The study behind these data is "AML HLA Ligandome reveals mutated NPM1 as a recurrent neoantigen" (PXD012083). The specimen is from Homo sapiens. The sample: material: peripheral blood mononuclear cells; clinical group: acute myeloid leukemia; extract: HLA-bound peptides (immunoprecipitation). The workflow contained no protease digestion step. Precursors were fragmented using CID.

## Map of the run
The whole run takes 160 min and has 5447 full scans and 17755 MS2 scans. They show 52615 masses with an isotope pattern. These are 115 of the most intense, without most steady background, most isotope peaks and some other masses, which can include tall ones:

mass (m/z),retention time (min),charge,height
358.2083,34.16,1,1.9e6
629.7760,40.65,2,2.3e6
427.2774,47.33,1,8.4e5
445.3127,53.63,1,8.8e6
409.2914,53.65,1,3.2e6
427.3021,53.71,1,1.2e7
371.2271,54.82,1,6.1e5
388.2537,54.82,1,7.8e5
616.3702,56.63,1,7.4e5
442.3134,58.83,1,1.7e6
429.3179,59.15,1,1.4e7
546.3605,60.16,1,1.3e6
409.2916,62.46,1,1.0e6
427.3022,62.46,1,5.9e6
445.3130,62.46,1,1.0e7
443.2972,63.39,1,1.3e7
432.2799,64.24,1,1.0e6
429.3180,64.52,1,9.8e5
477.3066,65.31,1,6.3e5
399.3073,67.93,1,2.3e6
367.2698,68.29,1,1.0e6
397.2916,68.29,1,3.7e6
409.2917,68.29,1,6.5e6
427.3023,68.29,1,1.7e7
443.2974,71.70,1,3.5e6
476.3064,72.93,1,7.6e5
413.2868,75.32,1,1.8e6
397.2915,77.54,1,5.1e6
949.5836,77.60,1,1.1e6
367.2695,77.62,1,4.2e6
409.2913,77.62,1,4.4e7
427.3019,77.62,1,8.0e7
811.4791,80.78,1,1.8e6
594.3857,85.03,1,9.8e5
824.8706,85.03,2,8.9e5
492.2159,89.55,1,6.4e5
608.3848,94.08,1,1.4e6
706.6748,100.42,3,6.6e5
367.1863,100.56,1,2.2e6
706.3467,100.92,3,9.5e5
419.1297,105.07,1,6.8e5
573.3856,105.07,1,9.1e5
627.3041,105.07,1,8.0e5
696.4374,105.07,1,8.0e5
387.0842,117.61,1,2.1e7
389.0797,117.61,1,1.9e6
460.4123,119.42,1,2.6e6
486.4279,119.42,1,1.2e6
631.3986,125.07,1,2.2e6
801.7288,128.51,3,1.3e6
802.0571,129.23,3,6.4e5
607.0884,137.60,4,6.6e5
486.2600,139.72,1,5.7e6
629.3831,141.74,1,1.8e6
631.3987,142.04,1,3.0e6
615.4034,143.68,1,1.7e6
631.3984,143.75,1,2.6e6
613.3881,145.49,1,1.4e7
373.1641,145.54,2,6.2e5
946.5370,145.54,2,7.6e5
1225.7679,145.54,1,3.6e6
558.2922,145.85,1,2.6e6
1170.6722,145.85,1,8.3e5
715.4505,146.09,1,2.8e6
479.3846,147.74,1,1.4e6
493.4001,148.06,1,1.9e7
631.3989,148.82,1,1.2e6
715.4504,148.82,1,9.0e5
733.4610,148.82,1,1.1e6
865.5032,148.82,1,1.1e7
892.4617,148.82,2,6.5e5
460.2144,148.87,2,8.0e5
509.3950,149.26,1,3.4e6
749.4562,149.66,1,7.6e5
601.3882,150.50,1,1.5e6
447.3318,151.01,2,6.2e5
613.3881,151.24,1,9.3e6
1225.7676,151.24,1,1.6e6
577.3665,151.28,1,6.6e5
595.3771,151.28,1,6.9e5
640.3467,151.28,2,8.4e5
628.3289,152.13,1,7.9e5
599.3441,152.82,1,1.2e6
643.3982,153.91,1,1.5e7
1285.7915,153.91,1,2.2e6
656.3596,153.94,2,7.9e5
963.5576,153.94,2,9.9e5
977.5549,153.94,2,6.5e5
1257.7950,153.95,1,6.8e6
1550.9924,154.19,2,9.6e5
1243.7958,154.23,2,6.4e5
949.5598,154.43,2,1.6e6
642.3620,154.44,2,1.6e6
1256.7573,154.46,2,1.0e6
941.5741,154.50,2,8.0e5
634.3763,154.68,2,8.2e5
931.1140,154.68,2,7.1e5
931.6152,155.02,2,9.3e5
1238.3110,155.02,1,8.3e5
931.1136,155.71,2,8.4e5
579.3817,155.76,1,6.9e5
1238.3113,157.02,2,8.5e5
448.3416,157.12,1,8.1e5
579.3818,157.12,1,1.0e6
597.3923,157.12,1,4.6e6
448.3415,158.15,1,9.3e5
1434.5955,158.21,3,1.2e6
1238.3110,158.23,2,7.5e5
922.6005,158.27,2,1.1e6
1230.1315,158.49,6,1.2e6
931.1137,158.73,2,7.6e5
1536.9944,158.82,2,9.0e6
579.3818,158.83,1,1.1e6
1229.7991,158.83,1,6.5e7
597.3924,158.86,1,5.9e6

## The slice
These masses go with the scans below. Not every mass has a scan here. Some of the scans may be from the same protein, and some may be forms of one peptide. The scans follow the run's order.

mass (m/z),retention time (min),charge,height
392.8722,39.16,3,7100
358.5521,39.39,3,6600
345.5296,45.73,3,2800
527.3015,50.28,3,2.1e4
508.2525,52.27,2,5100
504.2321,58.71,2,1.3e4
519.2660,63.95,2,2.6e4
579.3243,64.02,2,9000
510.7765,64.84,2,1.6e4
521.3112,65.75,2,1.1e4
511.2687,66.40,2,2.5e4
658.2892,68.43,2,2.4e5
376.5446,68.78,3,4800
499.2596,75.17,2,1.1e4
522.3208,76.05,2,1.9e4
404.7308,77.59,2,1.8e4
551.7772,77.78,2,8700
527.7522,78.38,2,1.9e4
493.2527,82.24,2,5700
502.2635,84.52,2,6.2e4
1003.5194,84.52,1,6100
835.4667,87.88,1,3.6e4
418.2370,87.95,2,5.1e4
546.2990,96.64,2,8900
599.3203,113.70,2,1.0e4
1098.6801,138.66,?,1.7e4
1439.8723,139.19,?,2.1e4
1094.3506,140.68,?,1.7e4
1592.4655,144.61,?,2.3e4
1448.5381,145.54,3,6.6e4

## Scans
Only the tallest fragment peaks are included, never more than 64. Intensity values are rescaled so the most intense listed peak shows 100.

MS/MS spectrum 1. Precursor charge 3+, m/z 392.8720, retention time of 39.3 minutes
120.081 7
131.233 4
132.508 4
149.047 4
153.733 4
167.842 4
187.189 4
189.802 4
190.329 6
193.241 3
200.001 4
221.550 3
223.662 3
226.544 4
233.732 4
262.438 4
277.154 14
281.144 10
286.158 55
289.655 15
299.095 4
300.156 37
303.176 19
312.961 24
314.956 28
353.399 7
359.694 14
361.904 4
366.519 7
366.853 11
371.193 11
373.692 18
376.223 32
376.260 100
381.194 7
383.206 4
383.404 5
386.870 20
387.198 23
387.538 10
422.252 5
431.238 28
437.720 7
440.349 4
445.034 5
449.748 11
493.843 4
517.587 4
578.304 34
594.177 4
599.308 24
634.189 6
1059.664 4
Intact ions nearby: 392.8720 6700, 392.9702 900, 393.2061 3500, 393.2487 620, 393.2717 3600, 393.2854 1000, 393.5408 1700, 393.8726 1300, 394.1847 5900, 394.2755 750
Best hit: GTRFHFQQR
Certainty: strong
Competing matches: none in contention
Ions assigned: 120.081 is immonium F, 281.144 is y4-NH3++, 289.655 is y4++, 300.156 is b5++, 303.176 is y2, 373.692 is b6++, 386.870 is prec-H2O+++, 387.198 is prec-NH3+++, 431.238 is y3, 437.720 is b7++, 578.304 is y4, 599.308 is b5

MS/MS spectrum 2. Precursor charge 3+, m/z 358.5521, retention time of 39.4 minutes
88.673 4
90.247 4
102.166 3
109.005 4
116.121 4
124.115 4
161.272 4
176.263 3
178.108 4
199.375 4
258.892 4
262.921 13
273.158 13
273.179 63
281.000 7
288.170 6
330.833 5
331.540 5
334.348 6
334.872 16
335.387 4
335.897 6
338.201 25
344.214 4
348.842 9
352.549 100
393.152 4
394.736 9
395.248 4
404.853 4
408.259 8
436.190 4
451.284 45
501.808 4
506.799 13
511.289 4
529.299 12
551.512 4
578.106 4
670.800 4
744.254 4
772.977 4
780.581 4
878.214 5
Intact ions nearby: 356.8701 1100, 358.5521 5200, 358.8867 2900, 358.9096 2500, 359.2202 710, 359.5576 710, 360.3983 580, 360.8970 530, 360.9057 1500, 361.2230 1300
Best hit: ATLKDITRR
Certainty: strong
Competing matches: none in contention
Ions assigned: 273.179 is y4++, 334.872 is y8+++, 352.549 is prec-H2O+++, 394.736 is y6++, 451.284 is y7++, 501.808 is y8++, 511.289 is b5-H2O, 529.299 is b5

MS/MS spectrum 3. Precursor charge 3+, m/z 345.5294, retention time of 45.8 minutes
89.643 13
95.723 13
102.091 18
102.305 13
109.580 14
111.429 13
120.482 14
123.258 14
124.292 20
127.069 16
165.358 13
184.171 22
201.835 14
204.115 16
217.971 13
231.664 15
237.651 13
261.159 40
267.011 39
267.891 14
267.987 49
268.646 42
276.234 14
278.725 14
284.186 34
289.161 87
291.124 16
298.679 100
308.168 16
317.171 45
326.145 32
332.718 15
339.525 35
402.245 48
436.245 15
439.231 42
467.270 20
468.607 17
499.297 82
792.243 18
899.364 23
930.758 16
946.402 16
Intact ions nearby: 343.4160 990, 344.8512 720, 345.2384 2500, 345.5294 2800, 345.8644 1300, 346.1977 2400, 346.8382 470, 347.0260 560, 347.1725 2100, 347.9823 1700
Best hit: TSHIPPLNR
Certainty: very strong
Competing matches: none in contention
Ions assigned: 268.646 is b5++, 289.161 is y2, 298.679 is y5++, 308.168 is b6-H2O++, 317.171 is b6++, 326.145 is b3, 339.525 is prec-H2O+++, 402.245 is y3, 439.231 is b4, 467.270 is y8++, 499.297 is y4

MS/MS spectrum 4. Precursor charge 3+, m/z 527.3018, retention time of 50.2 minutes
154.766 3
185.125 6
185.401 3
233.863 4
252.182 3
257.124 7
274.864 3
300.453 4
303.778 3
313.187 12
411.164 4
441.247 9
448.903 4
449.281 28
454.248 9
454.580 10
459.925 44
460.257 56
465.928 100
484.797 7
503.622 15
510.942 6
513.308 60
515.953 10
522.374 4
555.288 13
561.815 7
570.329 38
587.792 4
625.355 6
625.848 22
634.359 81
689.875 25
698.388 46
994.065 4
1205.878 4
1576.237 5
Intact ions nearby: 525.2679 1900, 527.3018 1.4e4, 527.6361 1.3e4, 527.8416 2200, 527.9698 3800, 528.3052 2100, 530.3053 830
Best hit: ALQQNGAPGIAKVKAN
Certainty: strong
Competing matches: none in contention
Ions assigned: 257.124 is int QQ, 313.187 is b3, 441.247 is b4, 449.281 is y9++, 465.928 is y14+++, 484.797 is y10++, 503.622 is y15+++, 513.308 is y11++, 555.288 is b5, 561.815 is y12-NH3++, 570.329 is y12++, 625.848 is y13-NH3++, 634.359 is y13++, 689.875 is y14-NH3++, 698.388 is y14++

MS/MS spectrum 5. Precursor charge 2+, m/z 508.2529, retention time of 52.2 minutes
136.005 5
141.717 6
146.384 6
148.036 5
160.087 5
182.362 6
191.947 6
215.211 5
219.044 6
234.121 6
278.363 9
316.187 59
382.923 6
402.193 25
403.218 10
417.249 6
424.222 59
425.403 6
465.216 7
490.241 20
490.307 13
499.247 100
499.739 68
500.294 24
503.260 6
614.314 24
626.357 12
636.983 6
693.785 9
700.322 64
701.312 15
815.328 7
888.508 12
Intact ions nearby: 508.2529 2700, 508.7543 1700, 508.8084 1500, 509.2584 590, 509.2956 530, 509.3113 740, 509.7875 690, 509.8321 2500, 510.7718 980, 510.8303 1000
Best hit: RMNPNSPSI
Certainty: strong
Competing matches: none in contention
Ions assigned: 316.187 is y3, 402.193 is b3, 403.218 is y4, 499.247 is b4, 499.739 is prec-NH3++, 614.314 is y6, 700.322 is b6

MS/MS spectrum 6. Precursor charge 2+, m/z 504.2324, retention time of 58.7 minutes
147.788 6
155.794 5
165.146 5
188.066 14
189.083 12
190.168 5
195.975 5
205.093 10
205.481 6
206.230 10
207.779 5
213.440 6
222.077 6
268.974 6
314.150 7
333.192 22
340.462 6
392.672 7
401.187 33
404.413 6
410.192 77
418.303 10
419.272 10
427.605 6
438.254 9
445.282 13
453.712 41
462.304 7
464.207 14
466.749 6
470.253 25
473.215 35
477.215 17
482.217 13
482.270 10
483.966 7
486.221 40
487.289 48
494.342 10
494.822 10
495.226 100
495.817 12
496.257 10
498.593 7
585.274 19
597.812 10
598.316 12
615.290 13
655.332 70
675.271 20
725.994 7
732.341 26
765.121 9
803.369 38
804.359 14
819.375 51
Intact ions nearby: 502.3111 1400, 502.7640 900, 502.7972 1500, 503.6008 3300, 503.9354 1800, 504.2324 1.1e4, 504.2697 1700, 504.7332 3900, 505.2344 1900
Best hit: TSSFDHKW
Certainty: very strong
Competing matches: none in contention
Ions assigned: 205.093 is y1, 333.192 is y2, 401.187 is y6-H2O++, 410.192 is y6++, 453.712 is y7++, 470.253 is y3, 495.226 is prec-H2O++, 585.274 is y4, 675.271 is b6, 732.341 is y5, 803.369 is b7, 819.375 is y6

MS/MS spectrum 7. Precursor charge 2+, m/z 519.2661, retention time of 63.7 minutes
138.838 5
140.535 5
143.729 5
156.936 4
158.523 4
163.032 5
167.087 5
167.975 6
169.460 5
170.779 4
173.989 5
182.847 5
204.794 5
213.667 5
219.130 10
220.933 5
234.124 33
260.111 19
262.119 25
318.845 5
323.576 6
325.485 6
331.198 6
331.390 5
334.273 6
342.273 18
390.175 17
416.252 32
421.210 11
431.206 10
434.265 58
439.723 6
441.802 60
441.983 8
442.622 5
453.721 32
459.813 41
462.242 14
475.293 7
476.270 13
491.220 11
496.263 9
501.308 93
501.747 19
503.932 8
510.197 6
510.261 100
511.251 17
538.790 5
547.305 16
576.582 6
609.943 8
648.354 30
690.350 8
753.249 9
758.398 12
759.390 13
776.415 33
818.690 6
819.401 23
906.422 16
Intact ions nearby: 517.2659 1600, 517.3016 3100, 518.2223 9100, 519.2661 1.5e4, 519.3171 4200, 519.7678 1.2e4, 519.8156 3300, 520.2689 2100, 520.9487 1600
Best hit: NFQTAKESL
Certainty: very strong
Competing matches: none in contention
Ions assigned: 219.130 is y2, 234.124 is a2, 262.119 is b2, 390.175 is b3, 453.721 is b8++, 462.242 is y8++, 476.270 is y4, 491.220 is b4, 510.261 is prec-H2O++, 547.305 is y5, 648.354 is y6, 690.350 is b6, 758.398 is y7-H2O, 759.390 is y7-NH3, 776.415 is y7, 819.401 is b7, 906.422 is b8

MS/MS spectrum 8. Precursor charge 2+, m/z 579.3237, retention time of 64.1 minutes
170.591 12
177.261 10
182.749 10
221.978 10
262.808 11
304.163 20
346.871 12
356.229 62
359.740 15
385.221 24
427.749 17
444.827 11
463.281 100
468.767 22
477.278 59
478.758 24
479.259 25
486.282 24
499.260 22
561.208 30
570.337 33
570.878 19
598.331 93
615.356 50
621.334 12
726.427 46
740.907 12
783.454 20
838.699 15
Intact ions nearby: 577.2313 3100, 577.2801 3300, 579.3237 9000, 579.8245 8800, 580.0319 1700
Best hit: RVENVKGAVW
Certainty: very strong
Competing matches: none in contention
Ions assigned: 304.163 is y2, 356.229 is int VKGA, 385.221 is b3, 427.749 is b8++, 468.767 is b9-NH3++, 477.278 is b9++, 499.260 is b4, 570.337 is a5, 598.331 is b5, 726.427 is b6, 783.454 is b7

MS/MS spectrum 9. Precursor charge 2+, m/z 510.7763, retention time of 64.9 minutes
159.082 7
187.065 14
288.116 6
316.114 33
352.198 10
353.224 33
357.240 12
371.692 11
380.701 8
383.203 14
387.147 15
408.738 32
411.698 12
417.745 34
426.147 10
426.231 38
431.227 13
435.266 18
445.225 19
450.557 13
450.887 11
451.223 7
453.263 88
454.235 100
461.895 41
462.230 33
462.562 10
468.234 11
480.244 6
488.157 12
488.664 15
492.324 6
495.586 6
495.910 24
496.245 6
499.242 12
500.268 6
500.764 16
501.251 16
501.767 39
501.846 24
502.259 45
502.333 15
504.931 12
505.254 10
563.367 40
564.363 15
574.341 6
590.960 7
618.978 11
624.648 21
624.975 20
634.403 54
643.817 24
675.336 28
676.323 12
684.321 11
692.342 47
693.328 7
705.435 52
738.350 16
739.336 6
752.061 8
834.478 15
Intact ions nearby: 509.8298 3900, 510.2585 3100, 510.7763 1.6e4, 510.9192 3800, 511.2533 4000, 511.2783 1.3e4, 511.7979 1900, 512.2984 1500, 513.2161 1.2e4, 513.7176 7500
Best hit: DAEAAKRFI
Certainty: very strong
Competing matches: none in contention
Ions assigned: 288.116 is a3, 316.114 is b3, 353.224 is y6++, 371.692 is b7++, 387.147 is b4, 408.738 is y7-H2O++, 417.745 is y7++, 435.266 is y3, 445.225 is b8++, 453.263 is y8++, 501.767 is prec-H2O++, 502.259 is prec-NH3++, 563.367 is y4, 634.403 is y5, 705.435 is y6, 834.478 is y7

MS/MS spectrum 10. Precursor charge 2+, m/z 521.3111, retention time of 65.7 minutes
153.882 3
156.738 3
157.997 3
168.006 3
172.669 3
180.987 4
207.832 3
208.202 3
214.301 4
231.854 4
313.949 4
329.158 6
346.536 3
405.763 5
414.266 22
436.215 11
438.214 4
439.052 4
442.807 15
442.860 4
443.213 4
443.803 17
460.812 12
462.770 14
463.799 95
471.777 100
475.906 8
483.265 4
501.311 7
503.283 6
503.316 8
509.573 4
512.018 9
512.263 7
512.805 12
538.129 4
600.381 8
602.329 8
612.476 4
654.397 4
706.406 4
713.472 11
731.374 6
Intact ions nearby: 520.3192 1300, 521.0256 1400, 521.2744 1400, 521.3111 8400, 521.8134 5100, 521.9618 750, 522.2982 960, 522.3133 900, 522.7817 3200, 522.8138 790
Best hit: DGRLVINRV
Certainty: very strong
Competing matches: none in contention
Ions assigned: 329.158 is b3, 462.770 is b8++, 463.799 is y8++, 501.311 is y4, 512.805 is prec-NH3++, 600.381 is y5, 654.397 is b6, 713.472 is y6

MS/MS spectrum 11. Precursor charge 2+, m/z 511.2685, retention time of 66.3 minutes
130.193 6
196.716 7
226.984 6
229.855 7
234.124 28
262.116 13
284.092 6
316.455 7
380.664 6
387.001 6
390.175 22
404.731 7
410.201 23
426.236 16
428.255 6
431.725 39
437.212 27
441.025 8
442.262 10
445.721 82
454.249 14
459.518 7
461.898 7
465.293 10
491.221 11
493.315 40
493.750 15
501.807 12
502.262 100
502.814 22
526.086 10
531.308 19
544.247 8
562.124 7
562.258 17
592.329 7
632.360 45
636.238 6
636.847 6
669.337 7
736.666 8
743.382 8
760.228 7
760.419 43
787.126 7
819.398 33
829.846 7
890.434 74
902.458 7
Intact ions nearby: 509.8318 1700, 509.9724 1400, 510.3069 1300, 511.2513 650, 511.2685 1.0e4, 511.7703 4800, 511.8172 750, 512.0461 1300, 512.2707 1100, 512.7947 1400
Best hit: NFQTAKEAL
Certainty: very strong
Competing matches: none in contention
Ions assigned: 234.124 is a2, 262.116 is b2, 390.175 is b3, 410.201 is b7++, 437.212 is b8-NH3++, 442.262 is y4-H2O, 445.721 is b8++, 454.249 is y8++, 491.221 is b4, 502.262 is prec-H2O++, 531.308 is y5, 544.247 is b5-H2O, 562.258 is b5, 632.360 is y6, 743.382 is y7-NH3, 760.419 is y7, 819.398 is b7, 890.434 is b8

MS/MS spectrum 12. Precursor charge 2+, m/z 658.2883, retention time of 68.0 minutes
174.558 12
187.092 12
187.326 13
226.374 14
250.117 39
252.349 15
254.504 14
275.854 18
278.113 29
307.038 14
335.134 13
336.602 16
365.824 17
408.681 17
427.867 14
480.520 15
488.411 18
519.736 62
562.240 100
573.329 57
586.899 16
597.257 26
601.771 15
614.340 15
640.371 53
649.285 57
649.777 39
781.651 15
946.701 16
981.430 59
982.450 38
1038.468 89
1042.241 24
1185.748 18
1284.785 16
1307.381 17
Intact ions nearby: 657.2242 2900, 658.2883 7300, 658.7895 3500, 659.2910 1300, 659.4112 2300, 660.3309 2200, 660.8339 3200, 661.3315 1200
Best hit: no peptide assigned

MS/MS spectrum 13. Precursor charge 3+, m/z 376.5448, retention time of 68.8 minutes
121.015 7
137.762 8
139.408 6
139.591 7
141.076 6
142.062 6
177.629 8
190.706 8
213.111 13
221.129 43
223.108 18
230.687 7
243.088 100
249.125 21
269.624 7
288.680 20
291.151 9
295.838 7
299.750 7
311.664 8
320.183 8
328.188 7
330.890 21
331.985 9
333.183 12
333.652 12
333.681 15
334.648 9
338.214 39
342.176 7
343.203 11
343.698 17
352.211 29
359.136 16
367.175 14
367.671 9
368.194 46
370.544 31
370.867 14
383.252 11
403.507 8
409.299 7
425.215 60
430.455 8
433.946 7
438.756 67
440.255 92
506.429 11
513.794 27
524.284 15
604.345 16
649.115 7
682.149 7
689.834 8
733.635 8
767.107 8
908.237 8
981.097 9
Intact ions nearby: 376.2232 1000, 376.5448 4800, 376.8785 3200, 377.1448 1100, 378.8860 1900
Best hit: TFNKLVSYR
Certainty: strong
Competing matches: none in contention
Ions assigned: 213.111 is y3++, 221.129 is a2, 249.125 is b2, 343.203 is b6-H2O++, 343.698 is b6-NH3++, 352.211 is b6++, 370.544 is prec-H2O+++, 370.867 is prec-NH3+++, 425.215 is y3, 440.255 is y7++, 513.794 is y8++, 524.284 is y4, 604.345 is b5

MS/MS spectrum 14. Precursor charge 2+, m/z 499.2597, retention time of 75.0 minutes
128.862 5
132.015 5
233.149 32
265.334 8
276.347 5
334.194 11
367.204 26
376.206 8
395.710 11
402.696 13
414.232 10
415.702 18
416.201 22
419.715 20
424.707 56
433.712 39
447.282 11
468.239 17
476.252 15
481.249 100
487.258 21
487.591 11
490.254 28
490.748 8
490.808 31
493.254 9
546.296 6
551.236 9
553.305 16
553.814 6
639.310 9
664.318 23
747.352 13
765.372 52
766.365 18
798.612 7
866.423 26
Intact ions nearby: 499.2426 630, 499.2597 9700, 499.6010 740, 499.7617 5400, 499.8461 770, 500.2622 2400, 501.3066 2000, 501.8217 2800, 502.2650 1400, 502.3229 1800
Best hit: MPHGQLTTI
Certainty: strong
Competing matches: none in contention
Ions assigned: 233.149 is y2, 334.194 is y3, 376.206 is y7-H2O++, 424.707 is b8-H2O++, 433.712 is b8++, 447.282 is y4, 490.254 is prec-H2O++, 490.748 is prec-NH3++, 551.236 is b5, 664.318 is b6, 747.352 is b7-H2O, 765.372 is b7, 866.423 is b8

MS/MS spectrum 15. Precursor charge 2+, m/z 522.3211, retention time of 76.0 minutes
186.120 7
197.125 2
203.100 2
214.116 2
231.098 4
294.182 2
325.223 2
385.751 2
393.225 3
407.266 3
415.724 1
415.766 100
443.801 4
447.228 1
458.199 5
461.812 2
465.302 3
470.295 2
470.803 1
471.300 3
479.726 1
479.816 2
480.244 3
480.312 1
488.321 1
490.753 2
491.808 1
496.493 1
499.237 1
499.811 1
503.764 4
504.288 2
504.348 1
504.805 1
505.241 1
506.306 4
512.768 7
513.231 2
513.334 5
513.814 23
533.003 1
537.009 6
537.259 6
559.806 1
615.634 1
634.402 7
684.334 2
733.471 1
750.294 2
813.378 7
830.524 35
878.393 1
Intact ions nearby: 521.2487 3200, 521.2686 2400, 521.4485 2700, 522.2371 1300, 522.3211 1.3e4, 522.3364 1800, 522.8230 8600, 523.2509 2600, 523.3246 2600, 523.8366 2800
Best hit: NVPVKLFAR
Certainty: very strong
Competing matches: none in contention
Ions assigned: 214.116 is b2, 325.223 is int PVK, 393.225 is y3, 415.766 is y7++, 465.302 is y8++, 488.321 is int VKLF, 506.306 is y4, 513.814 is prec-NH3++, 634.402 is y5, 733.471 is y6, 830.524 is y7

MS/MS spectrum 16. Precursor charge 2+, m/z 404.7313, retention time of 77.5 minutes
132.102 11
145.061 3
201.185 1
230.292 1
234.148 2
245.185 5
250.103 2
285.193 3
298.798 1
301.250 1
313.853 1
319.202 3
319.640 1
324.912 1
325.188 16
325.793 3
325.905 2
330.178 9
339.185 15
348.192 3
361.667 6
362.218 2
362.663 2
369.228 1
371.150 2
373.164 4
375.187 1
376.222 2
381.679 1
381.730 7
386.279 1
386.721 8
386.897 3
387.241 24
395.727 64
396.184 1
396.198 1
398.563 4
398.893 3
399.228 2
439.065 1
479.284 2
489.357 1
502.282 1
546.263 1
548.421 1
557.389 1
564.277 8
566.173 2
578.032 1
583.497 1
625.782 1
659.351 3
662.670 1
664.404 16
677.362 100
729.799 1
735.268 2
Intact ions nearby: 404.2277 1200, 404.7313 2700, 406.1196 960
Best hit: GSGKSFLL
Certainty: strong
Competing matches: none in contention
Ions assigned: 132.102 is y1, 145.061 is b2, 245.185 is y2, 330.178 is b4, 339.185 is b7++, 348.192 is int SFL, 376.222 is y7++, 395.727 is prec-H2O++, 479.284 is y4, 546.263 is b6-H2O, 564.277 is b6, 659.351 is b7-H2O, 664.404 is y6, 677.362 is b7

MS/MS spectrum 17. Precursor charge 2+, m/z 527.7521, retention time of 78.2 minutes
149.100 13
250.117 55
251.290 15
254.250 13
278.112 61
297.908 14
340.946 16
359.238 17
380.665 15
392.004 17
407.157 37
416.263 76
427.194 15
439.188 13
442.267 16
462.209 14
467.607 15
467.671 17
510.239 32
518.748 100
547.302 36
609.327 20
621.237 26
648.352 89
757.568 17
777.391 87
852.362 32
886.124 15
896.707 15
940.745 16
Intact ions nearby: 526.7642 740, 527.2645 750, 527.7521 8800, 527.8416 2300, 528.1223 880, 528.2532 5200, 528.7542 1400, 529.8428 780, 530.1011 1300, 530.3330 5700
Best hit: NYETMGRAL
Certainty: very strong
Competing matches: none in contention
Ions assigned: 250.117 is a2, 278.112 is b2, 359.238 is y3, 407.157 is b3, 416.263 is y4, 462.209 is b8++, 518.748 is prec-H2O++, 547.302 is y5, 621.237 is b5-H2O, 648.352 is y6, 777.391 is y7, 852.362 is b7

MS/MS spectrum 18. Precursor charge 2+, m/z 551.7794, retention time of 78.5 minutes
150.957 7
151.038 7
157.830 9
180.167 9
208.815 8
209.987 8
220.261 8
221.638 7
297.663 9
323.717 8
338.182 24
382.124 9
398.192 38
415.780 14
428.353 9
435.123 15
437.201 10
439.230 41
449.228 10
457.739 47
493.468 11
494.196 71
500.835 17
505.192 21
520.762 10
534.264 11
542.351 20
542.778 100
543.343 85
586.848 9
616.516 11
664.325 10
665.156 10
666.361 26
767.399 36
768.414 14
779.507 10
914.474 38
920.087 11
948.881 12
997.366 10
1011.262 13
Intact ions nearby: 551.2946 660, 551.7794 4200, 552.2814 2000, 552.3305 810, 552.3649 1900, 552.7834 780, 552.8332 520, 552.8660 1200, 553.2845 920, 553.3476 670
Best hit: STFTNITYR
Certainty: very strong
Competing matches: none in contention
Ions assigned: 338.182 is y2, 437.201 is b4, 439.230 is y3, 449.228 is y7-NH3++, 457.739 is y7++, 542.778 is prec-H2O++, 664.325 is b6, 666.361 is y5, 767.399 is y6, 914.474 is y7

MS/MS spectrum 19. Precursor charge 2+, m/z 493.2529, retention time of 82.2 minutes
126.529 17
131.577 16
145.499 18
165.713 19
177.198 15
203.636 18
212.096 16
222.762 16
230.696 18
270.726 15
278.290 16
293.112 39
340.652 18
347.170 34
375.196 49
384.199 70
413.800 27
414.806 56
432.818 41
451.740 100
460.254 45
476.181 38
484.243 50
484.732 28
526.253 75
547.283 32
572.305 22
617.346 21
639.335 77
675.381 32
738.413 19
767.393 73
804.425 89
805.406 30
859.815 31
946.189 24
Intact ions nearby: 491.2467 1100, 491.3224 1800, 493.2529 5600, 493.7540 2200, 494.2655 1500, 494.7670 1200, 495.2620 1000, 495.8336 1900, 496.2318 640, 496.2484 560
Best hit: AFQISKEY
Certainty: very strong
Competing matches: none in contention
Ions assigned: 293.112 is y2-H2O, 347.170 is b3, 375.196 is y6-H2O++, 384.199 is y6++, 460.254 is b4, 484.243 is prec-H2O++, 526.253 is y4, 547.283 is b5, 639.335 is y5, 675.381 is b6, 767.393 is y6, 804.425 is b7

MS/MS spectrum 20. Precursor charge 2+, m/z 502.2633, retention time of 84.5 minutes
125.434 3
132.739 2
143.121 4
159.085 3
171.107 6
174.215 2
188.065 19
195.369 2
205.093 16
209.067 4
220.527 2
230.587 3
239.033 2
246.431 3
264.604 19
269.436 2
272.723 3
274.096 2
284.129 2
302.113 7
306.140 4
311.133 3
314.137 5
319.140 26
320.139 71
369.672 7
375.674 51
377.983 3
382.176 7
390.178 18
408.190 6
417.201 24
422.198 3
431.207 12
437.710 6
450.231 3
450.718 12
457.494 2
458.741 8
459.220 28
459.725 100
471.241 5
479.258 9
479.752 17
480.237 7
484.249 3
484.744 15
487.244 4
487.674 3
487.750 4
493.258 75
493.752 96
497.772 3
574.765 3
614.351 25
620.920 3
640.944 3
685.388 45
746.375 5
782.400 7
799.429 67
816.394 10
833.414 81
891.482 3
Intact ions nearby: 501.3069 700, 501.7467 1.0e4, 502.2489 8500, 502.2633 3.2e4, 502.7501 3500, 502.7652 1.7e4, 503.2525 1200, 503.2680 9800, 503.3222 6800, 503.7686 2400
Best hit: AVSKDIANW
Certainty: very strong
Competing matches: none in contention
Ions assigned: 302.113 is y2-NH3, 319.140 is y2, 390.178 is y3, 493.258 is prec-H2O++, 493.752 is prec-NH3++, 614.351 is b6, 685.388 is b7, 782.400 is b8-NH3, 799.429 is b8, 816.394 is y7-NH3, 833.414 is y7

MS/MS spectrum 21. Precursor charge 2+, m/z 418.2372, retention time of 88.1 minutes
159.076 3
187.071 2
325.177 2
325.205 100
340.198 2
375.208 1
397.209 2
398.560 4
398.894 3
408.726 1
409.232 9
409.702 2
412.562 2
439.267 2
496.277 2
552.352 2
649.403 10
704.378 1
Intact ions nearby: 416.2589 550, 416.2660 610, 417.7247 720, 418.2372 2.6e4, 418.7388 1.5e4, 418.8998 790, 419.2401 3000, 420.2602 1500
Best hit: DAPIVAHL
Certainty: very strong
Competing matches: none in contention
Ions assigned: 159.076 is a2, 187.071 is b2, 325.205 is y6++, 340.198 is y3, 397.209 is b4, 409.232 is prec-H2O++, 439.267 is y4, 496.277 is b5, 552.352 is y5, 649.403 is y6, 704.378 is b7

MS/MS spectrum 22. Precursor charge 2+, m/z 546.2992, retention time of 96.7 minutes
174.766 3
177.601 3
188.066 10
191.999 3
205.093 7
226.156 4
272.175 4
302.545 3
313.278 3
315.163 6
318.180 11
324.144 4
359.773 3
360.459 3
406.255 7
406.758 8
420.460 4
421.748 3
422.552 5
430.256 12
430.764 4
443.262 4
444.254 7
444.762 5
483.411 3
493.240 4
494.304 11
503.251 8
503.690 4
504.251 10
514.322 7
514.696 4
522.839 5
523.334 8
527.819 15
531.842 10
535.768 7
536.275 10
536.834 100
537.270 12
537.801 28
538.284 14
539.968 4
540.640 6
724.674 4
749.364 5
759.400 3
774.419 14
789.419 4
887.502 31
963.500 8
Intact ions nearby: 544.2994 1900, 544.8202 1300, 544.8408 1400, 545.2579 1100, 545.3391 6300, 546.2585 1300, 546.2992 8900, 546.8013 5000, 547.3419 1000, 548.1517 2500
Best hit: KADKVTMLW
Certainty: very strong
Competing matches: none in contention
Ions assigned: 205.093 is y1, 315.163 is b3, 318.180 is y2, 443.262 is b4, 444.254 is b8++, 774.419 is b7, 887.502 is b8, 963.500 is y8

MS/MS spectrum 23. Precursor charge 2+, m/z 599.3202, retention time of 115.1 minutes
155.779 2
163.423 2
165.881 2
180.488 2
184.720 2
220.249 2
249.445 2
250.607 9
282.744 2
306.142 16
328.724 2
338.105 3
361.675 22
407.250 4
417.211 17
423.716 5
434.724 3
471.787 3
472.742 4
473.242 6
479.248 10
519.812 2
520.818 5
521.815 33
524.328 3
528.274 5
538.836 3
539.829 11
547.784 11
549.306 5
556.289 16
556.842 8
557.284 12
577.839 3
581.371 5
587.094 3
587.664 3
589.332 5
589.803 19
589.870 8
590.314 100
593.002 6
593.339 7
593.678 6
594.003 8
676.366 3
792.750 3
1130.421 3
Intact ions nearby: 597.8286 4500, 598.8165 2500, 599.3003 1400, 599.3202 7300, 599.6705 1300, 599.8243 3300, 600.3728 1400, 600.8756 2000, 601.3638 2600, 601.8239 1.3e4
Best hit: unidentified

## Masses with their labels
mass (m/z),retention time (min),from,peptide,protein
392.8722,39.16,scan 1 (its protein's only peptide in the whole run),GTRFHFQQR,TET2 (rests on one peptide)
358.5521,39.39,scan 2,ATLKDITRR,ATP5F1C
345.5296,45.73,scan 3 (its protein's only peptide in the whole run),TSHIPPLNR,ISG20L2 (rests on one peptide)
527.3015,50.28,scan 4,ALQQNGAPGIAKVKAN,ELOVL1
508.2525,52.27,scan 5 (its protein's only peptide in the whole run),RMNPNSPSI,ERH (rests on one peptide)
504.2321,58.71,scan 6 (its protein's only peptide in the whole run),TSSFDHKW,ARFGEF1 (rests on one peptide)
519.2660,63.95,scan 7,NFQTAKESL,VPS13C
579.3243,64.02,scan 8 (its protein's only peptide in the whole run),RVENVKGAVW,FOXP4 (or a close relative) (rests on one peptide)
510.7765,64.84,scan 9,DAEAAKRFI,GNA15
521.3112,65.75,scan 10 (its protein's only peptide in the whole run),DGRLVINRV,EIPR1 (rests on one peptide)
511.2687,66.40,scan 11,NFQTAKEAL,VPS13C
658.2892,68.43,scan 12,unassigned,-
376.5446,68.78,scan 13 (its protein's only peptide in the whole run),TFNKLVSYR,DNMT3B (rests on one peptide)
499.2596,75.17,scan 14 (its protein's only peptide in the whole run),MPHGQLTTI,TOX (rests on one peptide)
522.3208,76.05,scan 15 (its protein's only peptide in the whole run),NVPVKLFAR,RALY (rests on one peptide)
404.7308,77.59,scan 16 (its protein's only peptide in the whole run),GSGKSFLL,KIDINS220 (rests on one peptide)
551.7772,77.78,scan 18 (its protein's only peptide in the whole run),STFTNITYR,ITGB3 (rests on one peptide)
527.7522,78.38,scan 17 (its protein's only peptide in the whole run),NYETMGRAL,ELF1 (or a close relative) (rests on one peptide)
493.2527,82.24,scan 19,AFQISKEY,DDX39B (or a close relative)
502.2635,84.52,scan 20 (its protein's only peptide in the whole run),AVSKDIANW,PRPF6 (rests on one peptide)
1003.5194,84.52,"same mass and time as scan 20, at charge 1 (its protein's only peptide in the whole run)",AVSKDIANW,PRPF6 (rests on one peptide)
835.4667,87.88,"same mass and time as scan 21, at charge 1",DAPIVAHL,CPT1A
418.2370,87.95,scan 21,DAPIVAHL,CPT1A
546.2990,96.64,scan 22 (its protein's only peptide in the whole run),KADKVTMLW,EIF2A (rests on one peptide)
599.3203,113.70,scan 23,unassigned,-
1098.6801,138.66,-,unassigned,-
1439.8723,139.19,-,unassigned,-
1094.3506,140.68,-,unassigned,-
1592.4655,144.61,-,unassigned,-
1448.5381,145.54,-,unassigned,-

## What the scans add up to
- Scans 7 and 11: 2 peptides of Intermembrane lipid transfer protein VPS13C (VPS13C, Q709C8). These scans cover residues 1206-1214 and 1721-1729 of its 3753 residues.